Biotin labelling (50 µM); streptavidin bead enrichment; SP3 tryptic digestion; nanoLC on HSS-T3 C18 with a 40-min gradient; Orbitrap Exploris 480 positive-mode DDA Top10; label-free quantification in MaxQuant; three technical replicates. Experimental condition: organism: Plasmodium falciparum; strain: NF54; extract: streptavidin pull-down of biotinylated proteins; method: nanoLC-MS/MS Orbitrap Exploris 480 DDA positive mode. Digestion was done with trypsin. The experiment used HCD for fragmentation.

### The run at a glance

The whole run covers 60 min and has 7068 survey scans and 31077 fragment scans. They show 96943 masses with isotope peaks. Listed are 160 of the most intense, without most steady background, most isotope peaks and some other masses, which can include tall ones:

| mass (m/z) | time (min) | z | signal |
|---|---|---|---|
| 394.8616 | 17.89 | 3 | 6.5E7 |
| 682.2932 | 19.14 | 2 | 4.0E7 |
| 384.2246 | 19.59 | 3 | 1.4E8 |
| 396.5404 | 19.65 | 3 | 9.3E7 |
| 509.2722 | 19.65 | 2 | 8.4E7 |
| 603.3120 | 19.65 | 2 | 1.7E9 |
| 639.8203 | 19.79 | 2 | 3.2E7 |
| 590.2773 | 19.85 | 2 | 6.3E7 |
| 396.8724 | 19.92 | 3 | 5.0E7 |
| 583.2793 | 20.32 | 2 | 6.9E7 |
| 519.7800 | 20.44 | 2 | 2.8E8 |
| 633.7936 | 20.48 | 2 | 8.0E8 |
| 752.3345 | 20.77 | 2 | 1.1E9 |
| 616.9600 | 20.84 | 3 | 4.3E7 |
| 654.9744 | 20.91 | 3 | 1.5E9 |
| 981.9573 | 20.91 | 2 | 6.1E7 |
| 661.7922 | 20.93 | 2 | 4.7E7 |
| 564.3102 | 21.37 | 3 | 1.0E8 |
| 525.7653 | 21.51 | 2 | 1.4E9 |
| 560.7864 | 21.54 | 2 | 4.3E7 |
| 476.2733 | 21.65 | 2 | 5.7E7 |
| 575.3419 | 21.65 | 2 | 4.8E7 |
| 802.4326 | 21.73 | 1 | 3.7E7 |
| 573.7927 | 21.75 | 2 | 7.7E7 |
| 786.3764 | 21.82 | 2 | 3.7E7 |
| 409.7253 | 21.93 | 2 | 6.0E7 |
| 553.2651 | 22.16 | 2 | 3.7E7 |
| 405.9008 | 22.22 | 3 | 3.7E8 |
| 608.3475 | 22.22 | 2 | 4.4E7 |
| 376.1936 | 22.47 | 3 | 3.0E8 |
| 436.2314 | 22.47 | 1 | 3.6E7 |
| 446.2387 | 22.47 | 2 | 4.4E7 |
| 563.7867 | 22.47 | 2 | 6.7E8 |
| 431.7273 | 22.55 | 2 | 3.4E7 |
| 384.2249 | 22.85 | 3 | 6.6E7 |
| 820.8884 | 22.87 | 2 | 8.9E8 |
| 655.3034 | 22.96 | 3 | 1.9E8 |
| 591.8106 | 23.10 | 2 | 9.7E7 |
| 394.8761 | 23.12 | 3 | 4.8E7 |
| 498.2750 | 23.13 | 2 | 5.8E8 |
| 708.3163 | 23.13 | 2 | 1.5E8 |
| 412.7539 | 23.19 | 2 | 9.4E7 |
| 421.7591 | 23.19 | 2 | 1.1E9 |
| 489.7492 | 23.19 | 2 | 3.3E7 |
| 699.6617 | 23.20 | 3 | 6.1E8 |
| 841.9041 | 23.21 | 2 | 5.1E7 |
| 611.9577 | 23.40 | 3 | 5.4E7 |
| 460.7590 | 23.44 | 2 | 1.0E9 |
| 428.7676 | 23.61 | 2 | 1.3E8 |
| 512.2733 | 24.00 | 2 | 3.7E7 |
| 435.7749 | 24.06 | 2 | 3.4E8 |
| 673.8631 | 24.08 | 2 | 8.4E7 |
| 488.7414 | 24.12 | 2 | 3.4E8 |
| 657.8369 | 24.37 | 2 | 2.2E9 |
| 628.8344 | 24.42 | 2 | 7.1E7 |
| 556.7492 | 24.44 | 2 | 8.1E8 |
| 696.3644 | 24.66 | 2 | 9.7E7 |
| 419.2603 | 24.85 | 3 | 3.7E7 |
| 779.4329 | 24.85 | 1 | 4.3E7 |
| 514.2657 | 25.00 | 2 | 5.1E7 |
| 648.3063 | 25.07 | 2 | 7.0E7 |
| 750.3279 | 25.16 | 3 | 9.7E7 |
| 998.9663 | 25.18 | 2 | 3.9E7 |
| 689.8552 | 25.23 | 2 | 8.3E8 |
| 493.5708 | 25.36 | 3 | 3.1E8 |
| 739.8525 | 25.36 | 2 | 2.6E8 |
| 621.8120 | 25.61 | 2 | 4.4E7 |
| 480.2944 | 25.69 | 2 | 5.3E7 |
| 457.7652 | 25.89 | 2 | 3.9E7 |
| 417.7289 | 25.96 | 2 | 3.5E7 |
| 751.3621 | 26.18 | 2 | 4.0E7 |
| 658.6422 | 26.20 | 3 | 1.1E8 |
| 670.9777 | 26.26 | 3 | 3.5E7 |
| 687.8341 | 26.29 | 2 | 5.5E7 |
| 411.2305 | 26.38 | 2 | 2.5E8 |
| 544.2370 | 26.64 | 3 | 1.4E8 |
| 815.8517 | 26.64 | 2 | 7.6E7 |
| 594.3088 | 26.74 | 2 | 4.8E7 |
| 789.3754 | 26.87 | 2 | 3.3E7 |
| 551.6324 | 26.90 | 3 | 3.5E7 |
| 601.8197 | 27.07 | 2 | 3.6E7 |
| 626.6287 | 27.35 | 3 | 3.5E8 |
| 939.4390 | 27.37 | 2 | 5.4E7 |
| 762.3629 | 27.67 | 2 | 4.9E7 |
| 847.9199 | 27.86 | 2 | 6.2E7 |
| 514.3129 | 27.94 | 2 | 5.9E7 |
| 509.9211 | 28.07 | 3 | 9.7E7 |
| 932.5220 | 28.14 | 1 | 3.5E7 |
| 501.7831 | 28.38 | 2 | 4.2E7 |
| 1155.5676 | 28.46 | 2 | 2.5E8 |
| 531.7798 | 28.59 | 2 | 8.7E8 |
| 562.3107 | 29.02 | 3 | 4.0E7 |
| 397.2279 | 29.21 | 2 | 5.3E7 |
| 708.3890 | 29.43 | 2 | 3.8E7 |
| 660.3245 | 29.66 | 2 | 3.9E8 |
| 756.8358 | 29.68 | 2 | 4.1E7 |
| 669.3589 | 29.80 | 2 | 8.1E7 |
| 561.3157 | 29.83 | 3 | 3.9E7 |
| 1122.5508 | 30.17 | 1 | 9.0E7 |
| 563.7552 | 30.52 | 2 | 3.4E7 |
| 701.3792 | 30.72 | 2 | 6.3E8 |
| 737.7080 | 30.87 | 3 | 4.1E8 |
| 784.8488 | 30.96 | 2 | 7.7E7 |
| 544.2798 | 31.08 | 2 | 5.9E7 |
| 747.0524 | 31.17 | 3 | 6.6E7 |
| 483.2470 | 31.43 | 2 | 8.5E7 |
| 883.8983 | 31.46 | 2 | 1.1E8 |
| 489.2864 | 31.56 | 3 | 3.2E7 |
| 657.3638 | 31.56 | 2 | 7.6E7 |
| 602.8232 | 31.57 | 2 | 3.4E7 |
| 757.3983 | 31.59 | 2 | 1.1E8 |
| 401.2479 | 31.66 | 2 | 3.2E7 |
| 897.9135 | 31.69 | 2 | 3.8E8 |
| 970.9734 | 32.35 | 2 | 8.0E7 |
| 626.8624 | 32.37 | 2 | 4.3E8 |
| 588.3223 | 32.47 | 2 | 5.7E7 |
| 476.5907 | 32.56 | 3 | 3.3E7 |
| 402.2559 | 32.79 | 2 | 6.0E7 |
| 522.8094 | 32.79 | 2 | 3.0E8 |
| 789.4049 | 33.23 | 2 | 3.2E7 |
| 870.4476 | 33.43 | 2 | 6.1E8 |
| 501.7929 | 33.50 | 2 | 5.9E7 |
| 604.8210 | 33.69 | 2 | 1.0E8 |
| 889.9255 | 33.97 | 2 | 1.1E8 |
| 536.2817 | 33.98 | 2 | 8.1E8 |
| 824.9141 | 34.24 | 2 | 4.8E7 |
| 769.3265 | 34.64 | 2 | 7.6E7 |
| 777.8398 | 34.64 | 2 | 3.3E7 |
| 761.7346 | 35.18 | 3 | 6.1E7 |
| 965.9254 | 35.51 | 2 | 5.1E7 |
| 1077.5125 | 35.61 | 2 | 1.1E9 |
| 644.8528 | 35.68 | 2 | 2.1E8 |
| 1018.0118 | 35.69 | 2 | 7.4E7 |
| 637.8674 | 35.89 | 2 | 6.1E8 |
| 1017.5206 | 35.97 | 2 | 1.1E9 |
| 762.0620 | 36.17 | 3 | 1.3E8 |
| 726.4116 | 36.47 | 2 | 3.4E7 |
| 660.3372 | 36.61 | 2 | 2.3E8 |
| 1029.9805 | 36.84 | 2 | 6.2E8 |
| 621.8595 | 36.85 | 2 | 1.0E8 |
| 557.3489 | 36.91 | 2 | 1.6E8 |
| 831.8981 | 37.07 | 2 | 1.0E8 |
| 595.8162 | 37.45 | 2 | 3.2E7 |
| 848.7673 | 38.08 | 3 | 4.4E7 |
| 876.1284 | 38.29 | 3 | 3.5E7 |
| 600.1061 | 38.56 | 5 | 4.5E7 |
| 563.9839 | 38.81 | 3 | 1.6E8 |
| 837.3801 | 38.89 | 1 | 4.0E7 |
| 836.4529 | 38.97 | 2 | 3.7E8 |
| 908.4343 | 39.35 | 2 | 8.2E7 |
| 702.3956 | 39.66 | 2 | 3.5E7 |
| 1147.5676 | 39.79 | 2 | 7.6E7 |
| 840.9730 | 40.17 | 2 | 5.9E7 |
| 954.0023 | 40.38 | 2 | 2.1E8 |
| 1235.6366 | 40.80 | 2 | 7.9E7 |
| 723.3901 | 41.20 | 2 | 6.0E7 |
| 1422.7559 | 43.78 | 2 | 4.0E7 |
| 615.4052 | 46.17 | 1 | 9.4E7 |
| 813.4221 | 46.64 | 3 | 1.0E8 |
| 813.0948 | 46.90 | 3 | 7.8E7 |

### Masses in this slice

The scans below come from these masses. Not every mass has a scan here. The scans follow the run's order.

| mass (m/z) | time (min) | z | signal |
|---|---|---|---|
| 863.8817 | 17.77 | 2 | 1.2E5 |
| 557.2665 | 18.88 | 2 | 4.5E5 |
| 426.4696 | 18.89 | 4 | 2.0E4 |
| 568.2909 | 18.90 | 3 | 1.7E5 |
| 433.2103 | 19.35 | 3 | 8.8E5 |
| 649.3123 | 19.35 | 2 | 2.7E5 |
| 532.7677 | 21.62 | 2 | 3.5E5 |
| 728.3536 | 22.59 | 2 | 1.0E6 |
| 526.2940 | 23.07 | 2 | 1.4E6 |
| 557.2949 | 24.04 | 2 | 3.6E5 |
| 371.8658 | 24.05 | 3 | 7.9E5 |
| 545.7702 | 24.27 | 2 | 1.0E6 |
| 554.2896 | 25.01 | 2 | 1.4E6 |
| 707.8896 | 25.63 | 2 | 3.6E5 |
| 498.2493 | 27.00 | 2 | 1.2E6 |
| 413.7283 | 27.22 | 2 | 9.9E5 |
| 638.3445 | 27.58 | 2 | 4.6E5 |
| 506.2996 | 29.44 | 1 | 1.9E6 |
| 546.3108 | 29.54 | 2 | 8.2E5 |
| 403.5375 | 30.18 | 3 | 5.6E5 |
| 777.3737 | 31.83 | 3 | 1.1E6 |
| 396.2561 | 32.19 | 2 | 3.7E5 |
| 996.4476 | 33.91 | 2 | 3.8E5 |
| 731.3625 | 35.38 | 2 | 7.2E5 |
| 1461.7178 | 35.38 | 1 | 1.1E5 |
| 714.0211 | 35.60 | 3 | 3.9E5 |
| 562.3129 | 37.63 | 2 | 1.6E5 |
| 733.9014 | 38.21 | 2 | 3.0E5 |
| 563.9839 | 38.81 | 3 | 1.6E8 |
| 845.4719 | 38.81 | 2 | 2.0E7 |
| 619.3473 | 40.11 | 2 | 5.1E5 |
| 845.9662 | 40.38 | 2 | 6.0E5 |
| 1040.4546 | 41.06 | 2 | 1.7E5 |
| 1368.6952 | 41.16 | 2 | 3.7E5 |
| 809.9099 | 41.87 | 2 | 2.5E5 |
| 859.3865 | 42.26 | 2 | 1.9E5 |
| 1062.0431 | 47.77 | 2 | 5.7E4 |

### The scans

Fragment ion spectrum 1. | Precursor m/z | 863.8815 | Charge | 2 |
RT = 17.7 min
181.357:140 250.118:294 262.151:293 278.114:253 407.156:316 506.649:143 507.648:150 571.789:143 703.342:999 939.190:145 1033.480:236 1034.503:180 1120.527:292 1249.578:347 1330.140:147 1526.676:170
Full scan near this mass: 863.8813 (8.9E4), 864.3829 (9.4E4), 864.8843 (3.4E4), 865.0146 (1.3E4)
Suggested sequence: NYEAESSSGVPGTADSR
Estimated probability: 90%
Runners-up: none found
Assigned peaks:
y7 703.342
y13 1249.578
b3 407.156
a2 250.118
y2 262.151
y12 1120.527
b2 278.114
y11 1033.480

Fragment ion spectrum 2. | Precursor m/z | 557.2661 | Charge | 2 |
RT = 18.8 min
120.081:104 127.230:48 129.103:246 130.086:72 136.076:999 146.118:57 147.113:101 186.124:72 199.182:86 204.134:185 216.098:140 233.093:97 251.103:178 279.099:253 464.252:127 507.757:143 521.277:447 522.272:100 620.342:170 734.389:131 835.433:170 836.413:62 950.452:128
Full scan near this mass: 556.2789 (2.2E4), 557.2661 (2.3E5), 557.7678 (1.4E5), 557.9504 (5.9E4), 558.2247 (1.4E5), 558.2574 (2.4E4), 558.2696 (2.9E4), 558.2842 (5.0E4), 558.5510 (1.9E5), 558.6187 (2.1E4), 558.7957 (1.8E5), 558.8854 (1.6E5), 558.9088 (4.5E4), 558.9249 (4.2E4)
Suggested sequence: YDTNVGPYGK
Estimated probability: 99%
Runners-up: none found
Assigned peaks:
Imm-Y 136.076
y5 521.277
b2 279.099
y1-H2O 129.103
y2 204.134
a2 251.103
y8 835.433
y6 620.342
TN internal 216.098
y7 734.389
y9 950.452
y4 464.252
y1 147.113
y1-NH3 130.086
y2-H2O 186.124

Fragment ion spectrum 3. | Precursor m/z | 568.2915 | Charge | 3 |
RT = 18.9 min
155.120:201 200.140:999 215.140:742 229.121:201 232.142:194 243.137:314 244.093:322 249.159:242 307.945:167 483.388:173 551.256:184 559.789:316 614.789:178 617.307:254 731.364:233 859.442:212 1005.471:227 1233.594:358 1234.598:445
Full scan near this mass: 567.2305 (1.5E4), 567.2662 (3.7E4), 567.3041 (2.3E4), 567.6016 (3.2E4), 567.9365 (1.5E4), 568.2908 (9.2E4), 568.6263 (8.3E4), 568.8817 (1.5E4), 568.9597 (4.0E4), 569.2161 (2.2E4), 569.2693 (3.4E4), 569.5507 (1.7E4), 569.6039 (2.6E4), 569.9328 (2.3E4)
Suggested sequence: IENIDLDNEEDKKK
Estimated probability: 90%
Runners-up: none found
Assigned peaks:
a2 215.140
y10 M+1 1234.598
y10 1233.594
y9^2 559.789
b2 243.137
y10^2 617.307
y8 1005.471

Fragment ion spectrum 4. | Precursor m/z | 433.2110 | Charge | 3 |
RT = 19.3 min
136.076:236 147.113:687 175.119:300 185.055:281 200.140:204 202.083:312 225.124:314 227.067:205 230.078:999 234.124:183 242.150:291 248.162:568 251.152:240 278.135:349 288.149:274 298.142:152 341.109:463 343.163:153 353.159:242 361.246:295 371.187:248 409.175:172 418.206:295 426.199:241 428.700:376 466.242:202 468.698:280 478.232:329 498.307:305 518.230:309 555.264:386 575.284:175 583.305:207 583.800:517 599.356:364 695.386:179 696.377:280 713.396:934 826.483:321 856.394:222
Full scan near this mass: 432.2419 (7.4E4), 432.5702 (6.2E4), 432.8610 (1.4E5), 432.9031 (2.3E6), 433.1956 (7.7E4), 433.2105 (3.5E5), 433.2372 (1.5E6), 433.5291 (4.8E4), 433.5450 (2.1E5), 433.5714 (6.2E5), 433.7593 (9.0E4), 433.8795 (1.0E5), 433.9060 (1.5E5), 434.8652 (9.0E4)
Suggested sequence: NDIVDSVHAGDR
Estimated probability: 99%
Runners-up: none found
Assigned peaks:
b2 230.078
y5 555.264
y8^2 428.700
y5^2 278.135
y9^2 478.232
a2 202.083
y1 175.119
y4 418.206
y7^2 371.187
y8 856.394
b3 343.163
Probably mixed in: LQDNINTHLTK (3+, m/z 432.90): y1 147.113, b2 242.150, y2 248.162, y3 361.246, y4 498.307, y5 599.356, y6 713.396, y7 826.483

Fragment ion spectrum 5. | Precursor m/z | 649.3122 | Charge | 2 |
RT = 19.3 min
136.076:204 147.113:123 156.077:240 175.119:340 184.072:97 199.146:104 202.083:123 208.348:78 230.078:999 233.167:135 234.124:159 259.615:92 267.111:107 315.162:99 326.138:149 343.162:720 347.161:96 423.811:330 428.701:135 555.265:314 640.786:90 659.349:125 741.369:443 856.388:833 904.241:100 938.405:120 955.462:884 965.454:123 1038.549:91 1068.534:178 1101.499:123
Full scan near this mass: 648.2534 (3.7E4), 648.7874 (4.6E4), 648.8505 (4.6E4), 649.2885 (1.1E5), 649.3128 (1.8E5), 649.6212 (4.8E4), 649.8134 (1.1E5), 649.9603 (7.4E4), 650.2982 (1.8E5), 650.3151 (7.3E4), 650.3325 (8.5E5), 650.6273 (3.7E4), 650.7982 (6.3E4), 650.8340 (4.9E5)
Same neutral mass as scan 4, in a different charge state and at about the same time. The peaks in common include that scan's b2, b3, y1, y5, y8 and y8^2.
Suggested sequence: NDIVDSVHAGDR
Estimated probability: 99%
Runners-up: none found
Assigned peaks:
b2 230.078
y9 955.462
y8 856.388
b3 343.162
y7 741.369
y1 175.119
y5 555.265
b3-NH3 326.138
y8^2 428.701
a2 202.083

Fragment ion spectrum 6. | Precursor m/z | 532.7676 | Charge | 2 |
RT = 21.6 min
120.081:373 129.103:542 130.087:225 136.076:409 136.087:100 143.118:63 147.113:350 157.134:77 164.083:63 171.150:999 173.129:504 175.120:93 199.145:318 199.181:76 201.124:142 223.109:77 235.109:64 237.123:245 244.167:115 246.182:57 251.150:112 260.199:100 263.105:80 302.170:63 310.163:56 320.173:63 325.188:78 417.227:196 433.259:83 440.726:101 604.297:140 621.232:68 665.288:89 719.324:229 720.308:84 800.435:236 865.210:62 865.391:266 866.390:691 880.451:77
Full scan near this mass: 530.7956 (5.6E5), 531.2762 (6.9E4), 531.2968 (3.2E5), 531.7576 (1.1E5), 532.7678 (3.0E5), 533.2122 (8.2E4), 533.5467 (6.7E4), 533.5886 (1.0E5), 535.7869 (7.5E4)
Suggested sequence: VVFDEDNVK
Estimated probability: 99%
Runners-up: none found
Assigned peaks:
a2 171.150
y7 866.390
y1-H2O 129.103
Imm-F 120.081
y1 147.113
b2 199.145
y6 719.324
y1-NH3 130.087
y5 604.297
FD internal 263.105
FD-CO internal 235.109
y2 246.182

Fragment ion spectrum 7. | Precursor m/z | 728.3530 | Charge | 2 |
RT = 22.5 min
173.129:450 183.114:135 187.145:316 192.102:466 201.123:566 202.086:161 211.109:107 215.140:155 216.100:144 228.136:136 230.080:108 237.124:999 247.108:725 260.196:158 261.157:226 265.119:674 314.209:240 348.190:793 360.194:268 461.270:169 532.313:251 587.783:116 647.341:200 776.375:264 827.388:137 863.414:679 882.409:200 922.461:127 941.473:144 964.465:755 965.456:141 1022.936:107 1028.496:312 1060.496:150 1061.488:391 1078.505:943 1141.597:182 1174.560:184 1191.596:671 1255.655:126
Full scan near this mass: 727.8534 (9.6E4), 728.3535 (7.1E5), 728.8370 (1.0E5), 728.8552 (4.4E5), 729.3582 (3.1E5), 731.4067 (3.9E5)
Suggested sequence: YTLNTSEDALSNK
Estimated probability: 99%
Runners-up: none found
Assigned peaks:
a2 237.124
y10 1078.505
y3 348.190
y9 964.465
b2-H2O 247.108
y8 863.414
b2 265.119
y11 1191.596
LS internal 201.123
LS-CO internal 173.129
y10-NH3 1061.488
TL-CO internal 187.145
b3-H2O 360.194
y7 776.375
y5 532.313
y2 261.157
y6 647.341
y11-NH3 1174.560
y4 461.270
TL internal 215.140
y10-H2O 1060.496
NT internal 216.100
LN internal 228.136
LS-H2O internal 183.114
y11-NH3^2 587.783

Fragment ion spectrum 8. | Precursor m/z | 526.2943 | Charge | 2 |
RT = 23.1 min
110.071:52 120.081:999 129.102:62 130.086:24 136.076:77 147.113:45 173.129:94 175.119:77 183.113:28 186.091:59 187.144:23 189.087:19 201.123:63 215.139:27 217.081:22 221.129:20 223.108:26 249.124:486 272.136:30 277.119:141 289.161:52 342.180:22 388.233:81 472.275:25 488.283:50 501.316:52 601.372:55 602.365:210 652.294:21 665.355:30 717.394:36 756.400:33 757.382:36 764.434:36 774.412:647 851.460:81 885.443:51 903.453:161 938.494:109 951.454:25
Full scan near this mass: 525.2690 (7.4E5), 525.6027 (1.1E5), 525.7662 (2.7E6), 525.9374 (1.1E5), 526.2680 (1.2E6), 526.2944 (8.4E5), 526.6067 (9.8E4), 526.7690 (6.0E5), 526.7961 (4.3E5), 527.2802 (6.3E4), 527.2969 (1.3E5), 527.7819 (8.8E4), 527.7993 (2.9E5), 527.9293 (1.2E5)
Suggested sequence: ISSYINNIK
Estimated probability: 99%
Runners-up: none found
Assigned peaks:
y8 938.494
a2 173.129
y7 851.460
Imm-Y 136.076
b2 201.123
y1-H2O 129.102
y5 601.372
y4 488.283
y1 147.113
y6 764.434
b2-H2O 183.113
y1-NH3 130.086
Probably mixed in: FEGDTLVNR (2+, m/z 525.77): y1 175.119, b2 277.119, y2 289.161, y3 388.233, y4 501.316, y5 602.365, y6 717.394, y7 774.412, y8 903.453

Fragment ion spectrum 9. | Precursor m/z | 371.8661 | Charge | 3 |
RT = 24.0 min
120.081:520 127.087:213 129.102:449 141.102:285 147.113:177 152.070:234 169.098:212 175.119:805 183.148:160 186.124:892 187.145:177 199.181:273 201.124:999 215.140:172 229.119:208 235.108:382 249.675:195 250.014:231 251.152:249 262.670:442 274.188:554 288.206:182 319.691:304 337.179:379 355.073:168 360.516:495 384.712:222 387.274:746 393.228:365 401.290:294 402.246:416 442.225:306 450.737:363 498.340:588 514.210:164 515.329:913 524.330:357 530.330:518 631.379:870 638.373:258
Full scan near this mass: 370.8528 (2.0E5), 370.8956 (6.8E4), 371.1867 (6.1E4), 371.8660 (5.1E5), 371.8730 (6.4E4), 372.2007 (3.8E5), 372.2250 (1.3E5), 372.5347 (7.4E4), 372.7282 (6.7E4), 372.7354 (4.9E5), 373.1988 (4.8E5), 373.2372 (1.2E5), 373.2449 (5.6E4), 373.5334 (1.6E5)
Suggested sequence: NVDFNHIVR
Estimated probability: 99%
Runners-up: none found
Assigned peaks:
a2 186.124
y1 175.119
y3 387.274
y2 274.188
Imm-F 120.081
y4^2 262.670
y6^2 393.228
y7^2 450.737
y4 524.330
y7-NH3^2 442.225
y5^2 319.691
y5 638.373
y6-NH3^2 384.712
DFNH internal 514.210

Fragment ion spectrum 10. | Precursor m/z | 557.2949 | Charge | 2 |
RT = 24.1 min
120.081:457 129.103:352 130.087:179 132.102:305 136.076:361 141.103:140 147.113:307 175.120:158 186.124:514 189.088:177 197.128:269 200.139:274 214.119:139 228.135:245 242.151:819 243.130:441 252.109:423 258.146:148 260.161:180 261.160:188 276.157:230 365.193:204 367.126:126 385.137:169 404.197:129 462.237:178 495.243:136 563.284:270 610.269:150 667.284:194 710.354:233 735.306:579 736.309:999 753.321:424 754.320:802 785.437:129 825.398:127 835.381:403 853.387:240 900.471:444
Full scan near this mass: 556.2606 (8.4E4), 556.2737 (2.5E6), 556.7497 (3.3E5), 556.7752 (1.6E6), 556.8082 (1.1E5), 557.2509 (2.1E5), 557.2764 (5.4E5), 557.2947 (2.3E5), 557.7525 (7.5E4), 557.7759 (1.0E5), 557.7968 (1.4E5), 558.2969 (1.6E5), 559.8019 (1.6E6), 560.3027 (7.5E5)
Suggested sequence: NVDFNHIVR
Estimated probability: 90%
Runners-up: none found
Assigned peaks:
a2 186.124
Imm-F 120.081
y7 900.471
y1 175.120
b2 214.119
y6 785.437

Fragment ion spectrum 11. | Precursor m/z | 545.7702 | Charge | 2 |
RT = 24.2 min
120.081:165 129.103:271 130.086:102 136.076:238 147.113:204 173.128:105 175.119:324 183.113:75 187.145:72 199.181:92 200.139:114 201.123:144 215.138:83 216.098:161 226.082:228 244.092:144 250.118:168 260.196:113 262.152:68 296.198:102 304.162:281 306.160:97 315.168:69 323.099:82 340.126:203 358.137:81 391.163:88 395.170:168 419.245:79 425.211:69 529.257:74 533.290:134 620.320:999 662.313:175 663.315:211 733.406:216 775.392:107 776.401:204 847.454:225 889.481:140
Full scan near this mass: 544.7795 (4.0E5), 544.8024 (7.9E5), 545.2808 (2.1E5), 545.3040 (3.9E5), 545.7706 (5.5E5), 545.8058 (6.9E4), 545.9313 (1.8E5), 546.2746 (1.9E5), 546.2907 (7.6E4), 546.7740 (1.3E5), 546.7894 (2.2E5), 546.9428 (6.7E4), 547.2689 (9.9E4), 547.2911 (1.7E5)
Suggested sequence: ENNISNLMR
Estimated probability: 99%
Runners-up: none found
Assigned peaks:
y5 620.320
y1 175.119
b2-H2O 226.082
y7 847.454
y6 733.406
b3-H2O 340.126
a2 216.098
b2 244.092
IS internal 201.123
y4 533.290
IS-CO internal 173.128
y2 306.160
b3 358.137
y3 419.245
IS-H2O internal 183.113
NIS internal 315.168

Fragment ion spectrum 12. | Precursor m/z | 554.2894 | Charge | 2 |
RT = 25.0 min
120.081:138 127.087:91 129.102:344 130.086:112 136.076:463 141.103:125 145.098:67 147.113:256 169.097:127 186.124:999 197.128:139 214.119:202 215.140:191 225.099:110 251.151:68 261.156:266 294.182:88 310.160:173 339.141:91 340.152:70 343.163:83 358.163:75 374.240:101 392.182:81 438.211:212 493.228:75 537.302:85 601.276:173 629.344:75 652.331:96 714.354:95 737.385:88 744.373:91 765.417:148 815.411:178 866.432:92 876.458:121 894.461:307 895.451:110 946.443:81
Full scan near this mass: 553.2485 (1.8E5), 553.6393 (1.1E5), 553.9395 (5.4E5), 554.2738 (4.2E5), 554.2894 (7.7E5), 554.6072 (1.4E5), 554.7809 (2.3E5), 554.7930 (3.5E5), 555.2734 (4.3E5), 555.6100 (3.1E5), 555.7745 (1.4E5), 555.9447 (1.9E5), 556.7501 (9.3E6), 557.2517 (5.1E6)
Suggested sequence: NVELDYINK
Estimated probability: 99%
Runners-up: none found
Assigned peaks:
a2 186.124
Imm-Y 136.076
y1-H2O 129.102
y7 894.461
y2 261.156
y1 147.113
b2 214.119
y6 765.417
y7-H2O 876.458
y1-NH3 130.086
y3 374.240
y5 652.331
y4 537.302
b3 343.163
LDY internal 392.182
ELD internal 358.163
ELD-H2O internal 340.152

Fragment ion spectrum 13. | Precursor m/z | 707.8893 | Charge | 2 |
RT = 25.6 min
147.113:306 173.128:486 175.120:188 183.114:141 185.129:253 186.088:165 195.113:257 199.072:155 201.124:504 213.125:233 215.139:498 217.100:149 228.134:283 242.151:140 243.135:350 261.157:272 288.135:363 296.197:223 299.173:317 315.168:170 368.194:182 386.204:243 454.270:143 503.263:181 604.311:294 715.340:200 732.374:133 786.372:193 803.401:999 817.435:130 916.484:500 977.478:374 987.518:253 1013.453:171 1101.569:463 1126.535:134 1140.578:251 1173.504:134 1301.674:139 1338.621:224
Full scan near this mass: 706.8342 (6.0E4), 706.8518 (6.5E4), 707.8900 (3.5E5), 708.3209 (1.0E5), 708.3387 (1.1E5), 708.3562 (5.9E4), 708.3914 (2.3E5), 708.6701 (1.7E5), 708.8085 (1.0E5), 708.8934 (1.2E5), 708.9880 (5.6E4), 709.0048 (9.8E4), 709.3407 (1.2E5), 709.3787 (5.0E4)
Suggested sequence: ISINALAQTNQNK
Estimated probability: 99%
Runners-up: none found
Assigned peaks:
y7 803.401
b2 201.124
y8 916.484
a2 173.128
y10 1101.569
INA internal 299.173
y1 147.113
y5 604.311
IN internal 228.134
y2 261.157
AL internal 185.129
y9 987.518
SINA internal 386.204
b3-H2O 296.197
y6-NH3 715.340
y7-NH3 786.372
y4 503.263
SIN internal 315.168
NA internal 186.088
b2-H2O 183.114
y12 1301.674
y6 732.374

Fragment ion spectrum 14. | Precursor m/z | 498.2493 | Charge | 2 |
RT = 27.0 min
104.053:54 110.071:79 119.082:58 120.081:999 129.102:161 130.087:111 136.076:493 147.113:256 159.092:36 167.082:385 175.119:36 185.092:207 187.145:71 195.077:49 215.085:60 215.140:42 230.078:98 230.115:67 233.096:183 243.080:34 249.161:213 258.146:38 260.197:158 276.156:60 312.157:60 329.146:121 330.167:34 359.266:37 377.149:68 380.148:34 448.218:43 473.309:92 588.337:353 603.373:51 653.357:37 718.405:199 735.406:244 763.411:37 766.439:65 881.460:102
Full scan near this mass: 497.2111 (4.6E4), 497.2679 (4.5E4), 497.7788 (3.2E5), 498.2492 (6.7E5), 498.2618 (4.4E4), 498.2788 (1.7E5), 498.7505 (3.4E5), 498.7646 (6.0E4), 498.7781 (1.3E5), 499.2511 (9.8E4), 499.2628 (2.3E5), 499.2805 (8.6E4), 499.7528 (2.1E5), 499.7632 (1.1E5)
Suggested sequence: EMFN[Deamidated]NVLK
Estimated probability: 95%
Runners-up: none found
Assigned peaks:
Imm-F 120.081
y5 588.337
y1 147.113
y6 735.406
a2 233.096
y1-H2O 129.102
y2 260.197
N[Deamidated]NV internal 329.146
y1-NH3 130.087
N[Deamidated]N internal 230.078
y4 473.309
FN[Deamidated]N internal 377.149
Imm-M 104.053
y3 359.266
b2-H2O 243.080

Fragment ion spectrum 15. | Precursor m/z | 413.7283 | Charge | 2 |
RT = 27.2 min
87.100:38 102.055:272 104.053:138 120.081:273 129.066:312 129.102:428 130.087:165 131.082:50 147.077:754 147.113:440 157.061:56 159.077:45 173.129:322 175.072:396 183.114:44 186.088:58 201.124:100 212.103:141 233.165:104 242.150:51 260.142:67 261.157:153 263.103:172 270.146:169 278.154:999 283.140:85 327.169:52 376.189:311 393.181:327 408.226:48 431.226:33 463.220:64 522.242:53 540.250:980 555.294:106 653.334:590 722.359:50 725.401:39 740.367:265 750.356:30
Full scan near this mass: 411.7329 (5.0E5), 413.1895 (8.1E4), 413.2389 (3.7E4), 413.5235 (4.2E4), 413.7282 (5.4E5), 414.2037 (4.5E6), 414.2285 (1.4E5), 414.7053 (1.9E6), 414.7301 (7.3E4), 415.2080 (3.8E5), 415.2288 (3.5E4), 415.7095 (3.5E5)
Suggested sequence: TGIFFNK
Estimated probability: 99%
Runners-up: none found
Assigned peaks:
y4^2 278.154
y1 147.113
y1-H2O 129.102
Imm-F 120.081
y1-NH3 130.087
y2 261.157
y4 555.294
a2 131.082
y3 408.226
b2 159.077
y6 725.401
Probably mixed in: SSIFDMK (2+, m/z 414.20): b2 175.072, y3 393.181, y4 540.250, y5 653.334, y6 740.367

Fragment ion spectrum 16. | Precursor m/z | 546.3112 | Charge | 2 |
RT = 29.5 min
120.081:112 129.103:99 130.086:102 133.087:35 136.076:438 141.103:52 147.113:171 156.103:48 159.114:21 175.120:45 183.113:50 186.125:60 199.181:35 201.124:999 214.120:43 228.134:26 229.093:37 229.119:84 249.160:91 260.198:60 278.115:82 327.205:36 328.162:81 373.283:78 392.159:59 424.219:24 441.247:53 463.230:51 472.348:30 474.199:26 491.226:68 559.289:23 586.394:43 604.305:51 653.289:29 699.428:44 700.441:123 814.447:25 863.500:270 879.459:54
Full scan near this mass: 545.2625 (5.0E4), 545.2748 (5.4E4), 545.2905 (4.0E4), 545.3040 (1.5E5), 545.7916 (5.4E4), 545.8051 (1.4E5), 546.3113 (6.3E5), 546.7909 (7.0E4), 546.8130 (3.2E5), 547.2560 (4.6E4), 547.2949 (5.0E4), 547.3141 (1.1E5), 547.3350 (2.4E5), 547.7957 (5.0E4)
Suggested sequence: DIYNNVLIK
Estimated probability: 99%
Runners-up: none found
Assigned peaks:
a2 201.124
Imm-Y 136.076
y7 863.500
y1 147.113
y6 700.441
y1-NH3 130.086
y1-H2O 129.103
b2 229.119
YN internal 278.115
NNV internal 328.162
y3 373.283
YNNV internal 491.226
y2 260.198
NV-CO internal 186.125
YNN internal 392.159
NNVL internal 441.247
y5 586.394
NV internal 214.120
NN internal 229.093
NVL internal 327.205
y4 472.348

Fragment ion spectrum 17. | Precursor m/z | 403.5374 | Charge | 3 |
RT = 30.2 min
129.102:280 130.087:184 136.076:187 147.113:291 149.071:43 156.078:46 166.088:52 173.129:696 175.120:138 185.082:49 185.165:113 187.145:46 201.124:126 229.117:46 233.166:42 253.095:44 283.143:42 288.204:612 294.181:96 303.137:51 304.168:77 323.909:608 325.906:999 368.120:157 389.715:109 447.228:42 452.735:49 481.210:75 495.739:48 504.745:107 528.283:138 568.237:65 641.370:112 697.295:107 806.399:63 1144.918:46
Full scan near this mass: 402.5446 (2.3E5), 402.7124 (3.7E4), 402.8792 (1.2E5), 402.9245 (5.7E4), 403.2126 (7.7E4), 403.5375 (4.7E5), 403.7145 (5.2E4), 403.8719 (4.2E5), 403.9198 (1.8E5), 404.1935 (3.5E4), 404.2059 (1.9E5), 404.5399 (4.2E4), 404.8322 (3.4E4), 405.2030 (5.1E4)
Suggested sequence: SLDDHISFFK
Estimated probability: 99%
Runners-up: none found
Assigned peaks:
a2 173.129
y1 147.113
y1-H2O 129.102
y1-NH3 130.087
DDH internal 368.120
y4 528.283
b2 201.124
y5 641.370
y6^2 389.715
y8^2 504.745
y2 294.181
b5 568.237
y8-H2O^2 495.739
y7^2 447.228

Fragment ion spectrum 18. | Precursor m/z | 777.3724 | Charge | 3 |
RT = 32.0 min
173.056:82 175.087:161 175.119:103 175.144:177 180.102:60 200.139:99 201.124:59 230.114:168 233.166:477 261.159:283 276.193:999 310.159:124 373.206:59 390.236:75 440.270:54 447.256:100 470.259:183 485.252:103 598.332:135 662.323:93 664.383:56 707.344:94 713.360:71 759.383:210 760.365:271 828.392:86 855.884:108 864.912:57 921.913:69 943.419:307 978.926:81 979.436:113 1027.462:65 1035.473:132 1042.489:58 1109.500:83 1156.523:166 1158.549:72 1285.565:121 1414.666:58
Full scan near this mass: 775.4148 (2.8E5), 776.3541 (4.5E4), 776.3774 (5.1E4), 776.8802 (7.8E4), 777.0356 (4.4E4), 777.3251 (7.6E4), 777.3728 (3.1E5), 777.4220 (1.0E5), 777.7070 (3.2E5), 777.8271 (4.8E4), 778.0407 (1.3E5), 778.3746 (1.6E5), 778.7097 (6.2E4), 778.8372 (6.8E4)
Suggested sequence: LFLNDQGEKENVDDDIYFR
Estimated probability: 99%
Runners-up: none found
Assigned peaks:
a2 233.166
y7 943.419
b2 261.159
y9 1156.523
y4 598.332
y17^2 1035.473
y10 1285.565
y16^2 M+1 979.436
y14-NH3^2 855.884
y1 175.119
y3 485.252
y11^2 707.344
y6 828.392
y16^2 978.926
y5 713.360
y15^2 921.913
y8 1042.489

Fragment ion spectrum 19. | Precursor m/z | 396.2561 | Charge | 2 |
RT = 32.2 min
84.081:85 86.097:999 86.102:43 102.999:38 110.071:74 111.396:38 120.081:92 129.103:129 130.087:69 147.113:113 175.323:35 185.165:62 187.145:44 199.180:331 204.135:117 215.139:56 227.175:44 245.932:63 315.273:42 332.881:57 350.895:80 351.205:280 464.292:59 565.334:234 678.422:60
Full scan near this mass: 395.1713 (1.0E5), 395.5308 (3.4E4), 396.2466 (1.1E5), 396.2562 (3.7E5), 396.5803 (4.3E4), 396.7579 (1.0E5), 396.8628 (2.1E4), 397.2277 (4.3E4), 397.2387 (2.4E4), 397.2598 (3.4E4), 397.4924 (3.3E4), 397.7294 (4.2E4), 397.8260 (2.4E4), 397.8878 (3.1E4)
Suggested sequence: ILTIFGK
Estimated probability: 98%
Runners-up: none found
Assigned peaks:
Imm-L/I 86.097
a2 199.180
y3 351.205
y5 565.334
y1-H2O 129.103
y2 204.135
y1 147.113
Imm-F 120.081
Imm-K-NH3 84.081
y1-NH3 130.087
y6 678.422
y4 464.292
LT internal 215.139
b2 227.175
LT-CO internal 187.145

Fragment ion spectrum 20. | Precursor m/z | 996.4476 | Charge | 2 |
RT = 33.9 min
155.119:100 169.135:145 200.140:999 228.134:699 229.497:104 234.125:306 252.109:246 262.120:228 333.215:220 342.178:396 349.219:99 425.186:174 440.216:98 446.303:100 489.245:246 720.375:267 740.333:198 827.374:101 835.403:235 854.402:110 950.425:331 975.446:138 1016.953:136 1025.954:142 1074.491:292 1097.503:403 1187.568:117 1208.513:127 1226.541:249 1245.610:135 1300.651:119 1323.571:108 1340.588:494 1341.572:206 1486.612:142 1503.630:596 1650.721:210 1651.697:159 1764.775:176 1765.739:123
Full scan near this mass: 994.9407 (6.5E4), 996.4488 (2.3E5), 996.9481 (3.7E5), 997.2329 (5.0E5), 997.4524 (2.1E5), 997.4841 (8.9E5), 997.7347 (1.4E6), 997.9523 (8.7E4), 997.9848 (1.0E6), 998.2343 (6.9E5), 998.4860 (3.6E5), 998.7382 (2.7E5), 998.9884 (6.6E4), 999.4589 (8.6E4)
Suggested sequence: NINFYNEFDDNC[Carbamidomethyl]LSVK
Estimated probability: 99%
Runners-up: none found
Assigned peaks:
a2 200.140
b2 228.134
y12 1503.630
y11 1340.588
y9 1097.503
b3 342.178
y8 950.425
NF-CO internal 234.125
y6 720.375
y10 1226.541
b4 489.245
y7 835.403
NF internal 262.120
y3 333.215
y13 1650.721
y14 1764.775
NFY internal 425.186
y12-NH3 1486.612
y10-H2O 1208.513
y11-NH3 1323.571
y4 446.303

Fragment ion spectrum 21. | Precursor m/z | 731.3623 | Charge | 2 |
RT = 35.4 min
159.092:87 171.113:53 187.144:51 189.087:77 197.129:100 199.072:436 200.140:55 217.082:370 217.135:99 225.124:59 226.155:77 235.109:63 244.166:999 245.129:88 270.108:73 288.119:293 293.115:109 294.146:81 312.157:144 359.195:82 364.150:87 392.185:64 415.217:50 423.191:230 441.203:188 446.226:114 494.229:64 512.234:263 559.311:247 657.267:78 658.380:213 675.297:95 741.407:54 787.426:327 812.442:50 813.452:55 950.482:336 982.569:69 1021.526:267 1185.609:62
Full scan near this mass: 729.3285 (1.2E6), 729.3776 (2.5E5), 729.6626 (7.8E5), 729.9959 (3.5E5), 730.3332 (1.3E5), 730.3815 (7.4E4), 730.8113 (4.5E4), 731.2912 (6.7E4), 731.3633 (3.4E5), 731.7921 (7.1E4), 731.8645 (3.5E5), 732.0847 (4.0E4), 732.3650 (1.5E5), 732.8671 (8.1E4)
Suggested sequence: [Gln->pyro-Glu]-QISEAYEVLSDPK
Estimated probability: 99%
Runners-up: none found
Assigned peaks:
y2 244.166
SE-H2O internal 199.072
SE internal 217.082
y8 950.482
y7 787.426
SEA internal 288.119
y9 1021.526
b5 512.234
y5 559.311
b4-H2O 423.191
y6 658.380
b4 441.203
b3 312.157
y4 446.226
YE internal 293.115
a2 197.129
b6 675.297
EAY internal 364.150
y3 359.195
b3-H2O 294.146
SE-CO internal 189.087
y2-H2O 226.155
SEA-H2O internal 270.108
b5-H2O 494.229
YEV internal 392.185
AY internal 235.109
b2 225.124

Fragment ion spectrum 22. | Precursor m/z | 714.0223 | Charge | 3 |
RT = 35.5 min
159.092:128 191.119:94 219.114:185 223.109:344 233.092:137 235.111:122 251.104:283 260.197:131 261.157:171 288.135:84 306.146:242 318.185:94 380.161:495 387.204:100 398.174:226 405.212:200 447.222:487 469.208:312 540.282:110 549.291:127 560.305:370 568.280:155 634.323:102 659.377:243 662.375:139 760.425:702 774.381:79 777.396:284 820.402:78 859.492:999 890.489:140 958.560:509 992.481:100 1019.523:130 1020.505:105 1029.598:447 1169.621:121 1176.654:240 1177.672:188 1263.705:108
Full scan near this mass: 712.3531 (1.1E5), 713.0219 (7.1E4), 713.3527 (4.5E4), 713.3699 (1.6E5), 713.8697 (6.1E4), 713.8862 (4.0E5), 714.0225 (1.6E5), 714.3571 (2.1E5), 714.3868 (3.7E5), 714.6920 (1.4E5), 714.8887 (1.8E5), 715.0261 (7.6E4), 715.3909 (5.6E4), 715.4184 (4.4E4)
Suggested sequence: KAEASFWTAEEIDLSSDLK
Estimated probability: 90%
Runners-up: none found
Assigned peaks:
y7 777.396
y8 890.489
y6 662.375
y2 260.197
y9 1019.523
Imm-W 159.092
y5 549.291
b6 634.323
b9 992.481
b7 820.402

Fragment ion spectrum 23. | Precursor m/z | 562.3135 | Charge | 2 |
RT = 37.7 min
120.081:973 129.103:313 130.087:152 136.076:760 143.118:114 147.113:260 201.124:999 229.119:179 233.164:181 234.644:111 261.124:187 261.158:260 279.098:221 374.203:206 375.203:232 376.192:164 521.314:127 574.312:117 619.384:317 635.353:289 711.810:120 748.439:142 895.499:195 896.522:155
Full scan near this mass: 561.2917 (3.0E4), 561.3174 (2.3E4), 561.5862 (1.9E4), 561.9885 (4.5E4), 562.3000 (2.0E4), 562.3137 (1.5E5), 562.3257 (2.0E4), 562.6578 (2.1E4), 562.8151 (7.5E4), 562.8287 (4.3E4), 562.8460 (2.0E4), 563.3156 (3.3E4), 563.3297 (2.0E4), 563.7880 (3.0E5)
Suggested sequence: DIFINFINK
Estimated probability: 99%
Runners-up: none found
Assigned peaks:
a2 201.124
Imm-F 120.081
y1-H2O 129.103
y5 635.353
y2 261.158
y1 147.113
FIN internal 375.203
y7 895.499
b2 229.119
b3 376.192
y1-NH3 130.087
y6 748.439
y4 521.314

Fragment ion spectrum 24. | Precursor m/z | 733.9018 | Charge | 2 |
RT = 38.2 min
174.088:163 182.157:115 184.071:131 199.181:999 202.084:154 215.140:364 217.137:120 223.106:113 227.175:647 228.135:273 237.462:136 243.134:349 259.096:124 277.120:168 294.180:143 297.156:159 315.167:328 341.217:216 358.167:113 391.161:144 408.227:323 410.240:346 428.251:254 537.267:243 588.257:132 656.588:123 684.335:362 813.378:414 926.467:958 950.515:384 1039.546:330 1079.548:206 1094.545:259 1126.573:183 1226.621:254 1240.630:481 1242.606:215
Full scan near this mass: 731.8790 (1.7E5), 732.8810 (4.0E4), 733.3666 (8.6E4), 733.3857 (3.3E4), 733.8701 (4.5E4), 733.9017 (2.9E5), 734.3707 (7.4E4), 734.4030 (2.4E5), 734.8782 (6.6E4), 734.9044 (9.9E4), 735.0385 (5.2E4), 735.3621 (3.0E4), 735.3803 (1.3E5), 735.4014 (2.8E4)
Suggested sequence: none found

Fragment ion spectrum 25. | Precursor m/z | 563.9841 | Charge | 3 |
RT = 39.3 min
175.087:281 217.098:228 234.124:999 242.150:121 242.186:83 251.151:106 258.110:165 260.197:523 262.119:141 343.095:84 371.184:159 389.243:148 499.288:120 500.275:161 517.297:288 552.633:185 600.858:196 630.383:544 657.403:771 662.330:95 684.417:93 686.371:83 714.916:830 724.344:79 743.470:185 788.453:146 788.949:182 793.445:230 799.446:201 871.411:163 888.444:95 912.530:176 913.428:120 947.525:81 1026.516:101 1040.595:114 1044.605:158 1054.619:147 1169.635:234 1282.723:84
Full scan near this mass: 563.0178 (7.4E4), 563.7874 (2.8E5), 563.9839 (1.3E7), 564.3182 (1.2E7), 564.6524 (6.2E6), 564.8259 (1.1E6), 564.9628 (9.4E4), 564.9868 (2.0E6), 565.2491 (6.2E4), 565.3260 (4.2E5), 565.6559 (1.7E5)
Suggested sequence: NFDLRPGFIIQELK
Estimated probability: 99%
Runners-up: none found
Assigned peaks:
a2 234.124
y12^2 714.916
y11^2 657.403
y5 630.383
y2 260.197
y4 517.297
y10^2 600.858
y6 743.470
y13^2 M+1 788.949
QE internal 258.110
y4-NH3 500.275
y9 1044.605
y3 389.243
y13^2 788.453
b2 262.119
IQ internal 242.150
y4-H2O 499.288
y2-H2O 242.186

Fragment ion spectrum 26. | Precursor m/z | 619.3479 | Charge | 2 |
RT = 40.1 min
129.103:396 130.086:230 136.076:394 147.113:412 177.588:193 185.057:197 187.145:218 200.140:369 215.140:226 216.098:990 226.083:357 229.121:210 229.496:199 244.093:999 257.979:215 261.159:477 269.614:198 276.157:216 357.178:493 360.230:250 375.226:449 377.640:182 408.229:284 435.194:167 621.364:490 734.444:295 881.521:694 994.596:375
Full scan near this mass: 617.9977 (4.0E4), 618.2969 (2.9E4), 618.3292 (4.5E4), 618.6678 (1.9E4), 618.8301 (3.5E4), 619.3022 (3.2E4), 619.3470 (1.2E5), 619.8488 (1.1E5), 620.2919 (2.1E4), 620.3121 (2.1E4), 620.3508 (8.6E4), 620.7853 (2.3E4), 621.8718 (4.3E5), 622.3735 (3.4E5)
Suggested sequence: NELFLFVVEK
Estimated probability: 99%
Runners-up: none found
Assigned peaks:
b2 244.093
a2 216.098
y7 881.521
b3 357.178
y5 621.364
LF internal 261.159
y3 375.226
y1 147.113
y1-H2O 129.103
y8 994.596
b2-H2O 226.083
y6 734.444
FLF internal 408.229
LFV internal 360.230
y1-NH3 130.086
y2 276.157
VE internal 229.121

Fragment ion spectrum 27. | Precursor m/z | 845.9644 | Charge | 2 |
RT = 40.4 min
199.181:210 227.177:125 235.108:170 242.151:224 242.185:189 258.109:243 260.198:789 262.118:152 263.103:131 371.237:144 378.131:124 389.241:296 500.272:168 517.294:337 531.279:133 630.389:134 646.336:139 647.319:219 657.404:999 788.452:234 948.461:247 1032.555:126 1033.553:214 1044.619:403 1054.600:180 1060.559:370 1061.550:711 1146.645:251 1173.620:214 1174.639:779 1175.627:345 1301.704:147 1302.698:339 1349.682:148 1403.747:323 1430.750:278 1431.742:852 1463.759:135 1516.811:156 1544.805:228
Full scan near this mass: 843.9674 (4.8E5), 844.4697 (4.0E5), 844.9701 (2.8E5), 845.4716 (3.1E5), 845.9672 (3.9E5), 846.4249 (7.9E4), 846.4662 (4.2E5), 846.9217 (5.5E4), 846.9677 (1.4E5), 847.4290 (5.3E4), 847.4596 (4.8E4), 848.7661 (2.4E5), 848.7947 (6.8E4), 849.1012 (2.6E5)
Compared with scan 25, this peptide measures about 0.98 Da heavier. The peaks in common include scan 25's y2, y3, y4, y5, y9, y11^2 and y13^2. Shifted by that mass: scan 25's b2 to 263.103.
Suggested sequence: N[Deamidated]FDLRPGFIIQELK
Estimated probability: 99%
Runners-up: none found
Assigned peaks:
y11^2 657.404
b12 1431.742
y2 260.198
b10 1174.639
b9 1061.550
y9 1044.619
b11 1302.698
y4 517.294
a12 1403.747
y3 389.241
b8 948.461
QE internal 258.109
y13^2 788.452
b13 1544.805
IQ internal 242.151
b5 647.319
a9 1033.553
II-CO internal 199.181
a2 235.108
y4-NH3 500.272
y5 630.389
b9^2 531.279
b2 263.103
II internal 227.177
b3 378.131

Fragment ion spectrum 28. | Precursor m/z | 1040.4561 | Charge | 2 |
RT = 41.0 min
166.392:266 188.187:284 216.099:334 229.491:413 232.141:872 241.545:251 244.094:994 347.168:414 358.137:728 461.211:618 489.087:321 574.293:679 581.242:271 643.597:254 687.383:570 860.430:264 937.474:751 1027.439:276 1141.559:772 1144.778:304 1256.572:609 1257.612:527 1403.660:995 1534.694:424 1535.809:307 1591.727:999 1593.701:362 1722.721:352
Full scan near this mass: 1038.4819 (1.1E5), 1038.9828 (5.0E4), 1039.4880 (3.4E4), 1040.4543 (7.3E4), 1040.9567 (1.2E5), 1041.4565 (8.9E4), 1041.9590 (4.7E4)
Suggested sequence: NENMGMFDGFSYIINDGR
Estimated probability: 99%
Runners-up: none found
Assigned peaks:
y14 1591.727
y12 1403.660
b2 244.094
y2 232.141
y10 1141.559
y8 937.474
b3 358.137
y5 574.293
y4 461.211
y11 1256.572
y6 687.383
y13 1534.694
y3 347.168
a2 216.099

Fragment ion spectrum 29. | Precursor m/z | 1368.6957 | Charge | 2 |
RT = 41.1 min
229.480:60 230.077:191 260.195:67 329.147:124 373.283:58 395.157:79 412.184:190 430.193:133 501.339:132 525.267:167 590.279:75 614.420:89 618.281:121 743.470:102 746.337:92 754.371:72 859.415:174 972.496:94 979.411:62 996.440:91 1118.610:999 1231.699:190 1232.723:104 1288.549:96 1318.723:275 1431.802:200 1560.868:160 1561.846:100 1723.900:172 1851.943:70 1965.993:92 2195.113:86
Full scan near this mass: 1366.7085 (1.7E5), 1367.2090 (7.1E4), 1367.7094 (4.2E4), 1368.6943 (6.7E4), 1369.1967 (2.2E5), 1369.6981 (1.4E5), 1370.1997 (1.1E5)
Suggested sequence: DNVTLNNNQYELSLPYDEIQLIK
Estimated probability: 99%
Runners-up: none found
Assigned peaks:
y9 1118.610
y11 1318.723
y12 1431.802
b2 230.077
b4-H2O 412.184
y10 1231.699
y14 1723.900
b5-H2O 525.267
y13 1560.868
b4 430.193
y4 501.339
b3 329.147
PYDEI internal 618.281
y6 743.470
b11-NH3 1288.549
PYDEIQ internal 746.337
y16 1965.993
b9-NH3 996.440
y5 614.420
y15 1851.943
y2 260.195
y3 373.283

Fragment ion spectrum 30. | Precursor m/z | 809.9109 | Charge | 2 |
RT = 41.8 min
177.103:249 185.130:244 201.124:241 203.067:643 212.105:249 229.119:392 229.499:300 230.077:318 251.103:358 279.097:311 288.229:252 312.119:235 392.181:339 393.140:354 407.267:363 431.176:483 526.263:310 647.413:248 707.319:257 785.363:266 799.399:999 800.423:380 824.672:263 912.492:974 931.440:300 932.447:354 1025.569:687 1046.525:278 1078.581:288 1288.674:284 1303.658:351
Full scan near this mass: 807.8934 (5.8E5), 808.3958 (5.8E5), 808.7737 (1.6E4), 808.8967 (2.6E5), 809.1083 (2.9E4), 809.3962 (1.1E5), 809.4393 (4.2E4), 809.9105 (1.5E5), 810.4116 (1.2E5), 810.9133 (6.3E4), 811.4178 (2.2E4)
Suggested sequence: SDIDYLIDNYFIK
Estimated probability: 90%
Runners-up: none found
Assigned peaks:
y6 799.399
y7 912.492
y8 1025.569
b2 203.067
b4 431.176
DI internal 229.119
y3 407.267
DY-CO internal 251.103
DNY internal 393.140
y10 1303.658
IDY internal 392.181
DN internal 230.077
DY internal 279.097
b6 707.319
DI-CO internal 201.124

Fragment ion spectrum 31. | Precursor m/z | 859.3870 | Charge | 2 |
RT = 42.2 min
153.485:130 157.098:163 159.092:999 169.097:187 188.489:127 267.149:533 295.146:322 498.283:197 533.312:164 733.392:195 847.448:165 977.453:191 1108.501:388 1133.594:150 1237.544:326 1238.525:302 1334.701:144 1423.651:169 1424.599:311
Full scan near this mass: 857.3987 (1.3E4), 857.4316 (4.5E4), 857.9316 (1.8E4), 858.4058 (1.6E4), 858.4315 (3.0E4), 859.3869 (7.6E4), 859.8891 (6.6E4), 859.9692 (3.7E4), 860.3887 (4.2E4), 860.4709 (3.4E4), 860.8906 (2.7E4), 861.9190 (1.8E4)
Suggested sequence: FFWEMDEAESWIK
Estimated probability: 99%
Runners-up: none found
Assigned peaks:
Imm-W 159.092
a2 267.149
y9 1108.501
y10 1237.544
b2 295.146
y6 733.392
y8 977.453
y4 533.312

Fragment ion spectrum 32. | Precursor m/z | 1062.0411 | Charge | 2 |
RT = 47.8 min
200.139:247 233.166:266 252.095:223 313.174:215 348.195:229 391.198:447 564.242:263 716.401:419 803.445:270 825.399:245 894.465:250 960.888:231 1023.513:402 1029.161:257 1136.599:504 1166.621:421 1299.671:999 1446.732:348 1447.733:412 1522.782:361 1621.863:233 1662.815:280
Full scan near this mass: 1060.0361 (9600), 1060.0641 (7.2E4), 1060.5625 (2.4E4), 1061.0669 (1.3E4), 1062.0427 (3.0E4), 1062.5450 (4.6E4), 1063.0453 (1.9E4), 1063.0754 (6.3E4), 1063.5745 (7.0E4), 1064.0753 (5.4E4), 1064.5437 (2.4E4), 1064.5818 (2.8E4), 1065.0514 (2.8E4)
Suggested sequence: IFSIDTFYIEDIINYTR
Estimated probability: 90%
Runners-up: none found
Assigned peaks:
y10 1299.671
y9 1136.599
INY internal 391.198
y11 M+1 1447.733
y8 1023.513
y11 1446.732
y13 1662.815
a2 233.166
y7 894.465
b3 348.195

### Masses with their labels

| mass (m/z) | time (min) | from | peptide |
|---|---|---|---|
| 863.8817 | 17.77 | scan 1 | NYEAESSSGVPGTADSR |
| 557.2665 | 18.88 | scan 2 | YDTNVGPYGK |
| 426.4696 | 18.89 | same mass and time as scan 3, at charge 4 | IENIDLDNEEDKKK |
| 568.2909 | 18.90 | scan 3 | IENIDLDNEEDKKK |
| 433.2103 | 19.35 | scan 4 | NDIVDSVHAGDR |
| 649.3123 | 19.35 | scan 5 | NDIVDSVHAGDR |
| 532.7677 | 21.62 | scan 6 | VVFDEDNVK |
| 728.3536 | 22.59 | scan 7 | YTLNTSEDALSNK |
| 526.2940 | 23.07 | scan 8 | ISSYINNIK |
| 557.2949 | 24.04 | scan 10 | NVDFNHIVR |
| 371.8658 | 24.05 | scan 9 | NVDFNHIVR |
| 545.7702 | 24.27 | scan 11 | ENNISNLMR |
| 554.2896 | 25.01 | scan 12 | NVELDYINK |
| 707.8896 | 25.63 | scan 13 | ISINALAQTNQNK |
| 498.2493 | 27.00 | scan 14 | EMFN[Deamidated]NVLK |
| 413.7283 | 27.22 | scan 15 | TGIFFNK |
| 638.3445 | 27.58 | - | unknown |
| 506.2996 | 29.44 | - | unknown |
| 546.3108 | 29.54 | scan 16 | DIYNNVLIK |
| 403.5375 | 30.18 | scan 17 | SLDDHISFFK |
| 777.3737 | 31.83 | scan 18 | LFLNDQGEKENVDDDIYFR |
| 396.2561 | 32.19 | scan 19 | ILTIFGK |
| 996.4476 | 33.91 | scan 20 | NINFYNEFDDNC[Carbamidomethyl]LSVK |
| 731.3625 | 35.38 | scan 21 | [Gln->pyro-Glu]-QISEAYEVLSDPK |
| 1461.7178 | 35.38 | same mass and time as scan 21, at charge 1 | [Gln->pyro-Glu]-QISEAYEVLSDPK |
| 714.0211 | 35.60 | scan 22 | KAEASFWTAEEIDLSSDLK |
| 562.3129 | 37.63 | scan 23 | DIFINFINK |
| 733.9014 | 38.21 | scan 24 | unknown |
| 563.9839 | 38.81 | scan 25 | NFDLRPGFIIQELK |
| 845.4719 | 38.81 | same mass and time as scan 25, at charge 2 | NFDLRPGFIIQELK |
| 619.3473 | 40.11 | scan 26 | NELFLFVVEK |
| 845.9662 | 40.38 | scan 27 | N[Deamidated]FDLRPGFIIQELK |
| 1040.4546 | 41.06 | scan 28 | NENMGMFDGFSYIINDGR |
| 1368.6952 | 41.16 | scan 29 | DNVTLNNNQYELSLPYDEIQLIK |
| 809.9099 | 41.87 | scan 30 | SDIDYLIDNYFIK |
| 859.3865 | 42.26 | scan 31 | FFWEMDEAESWIK |
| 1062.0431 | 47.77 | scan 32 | IFSIDTFYIEDIINYTR |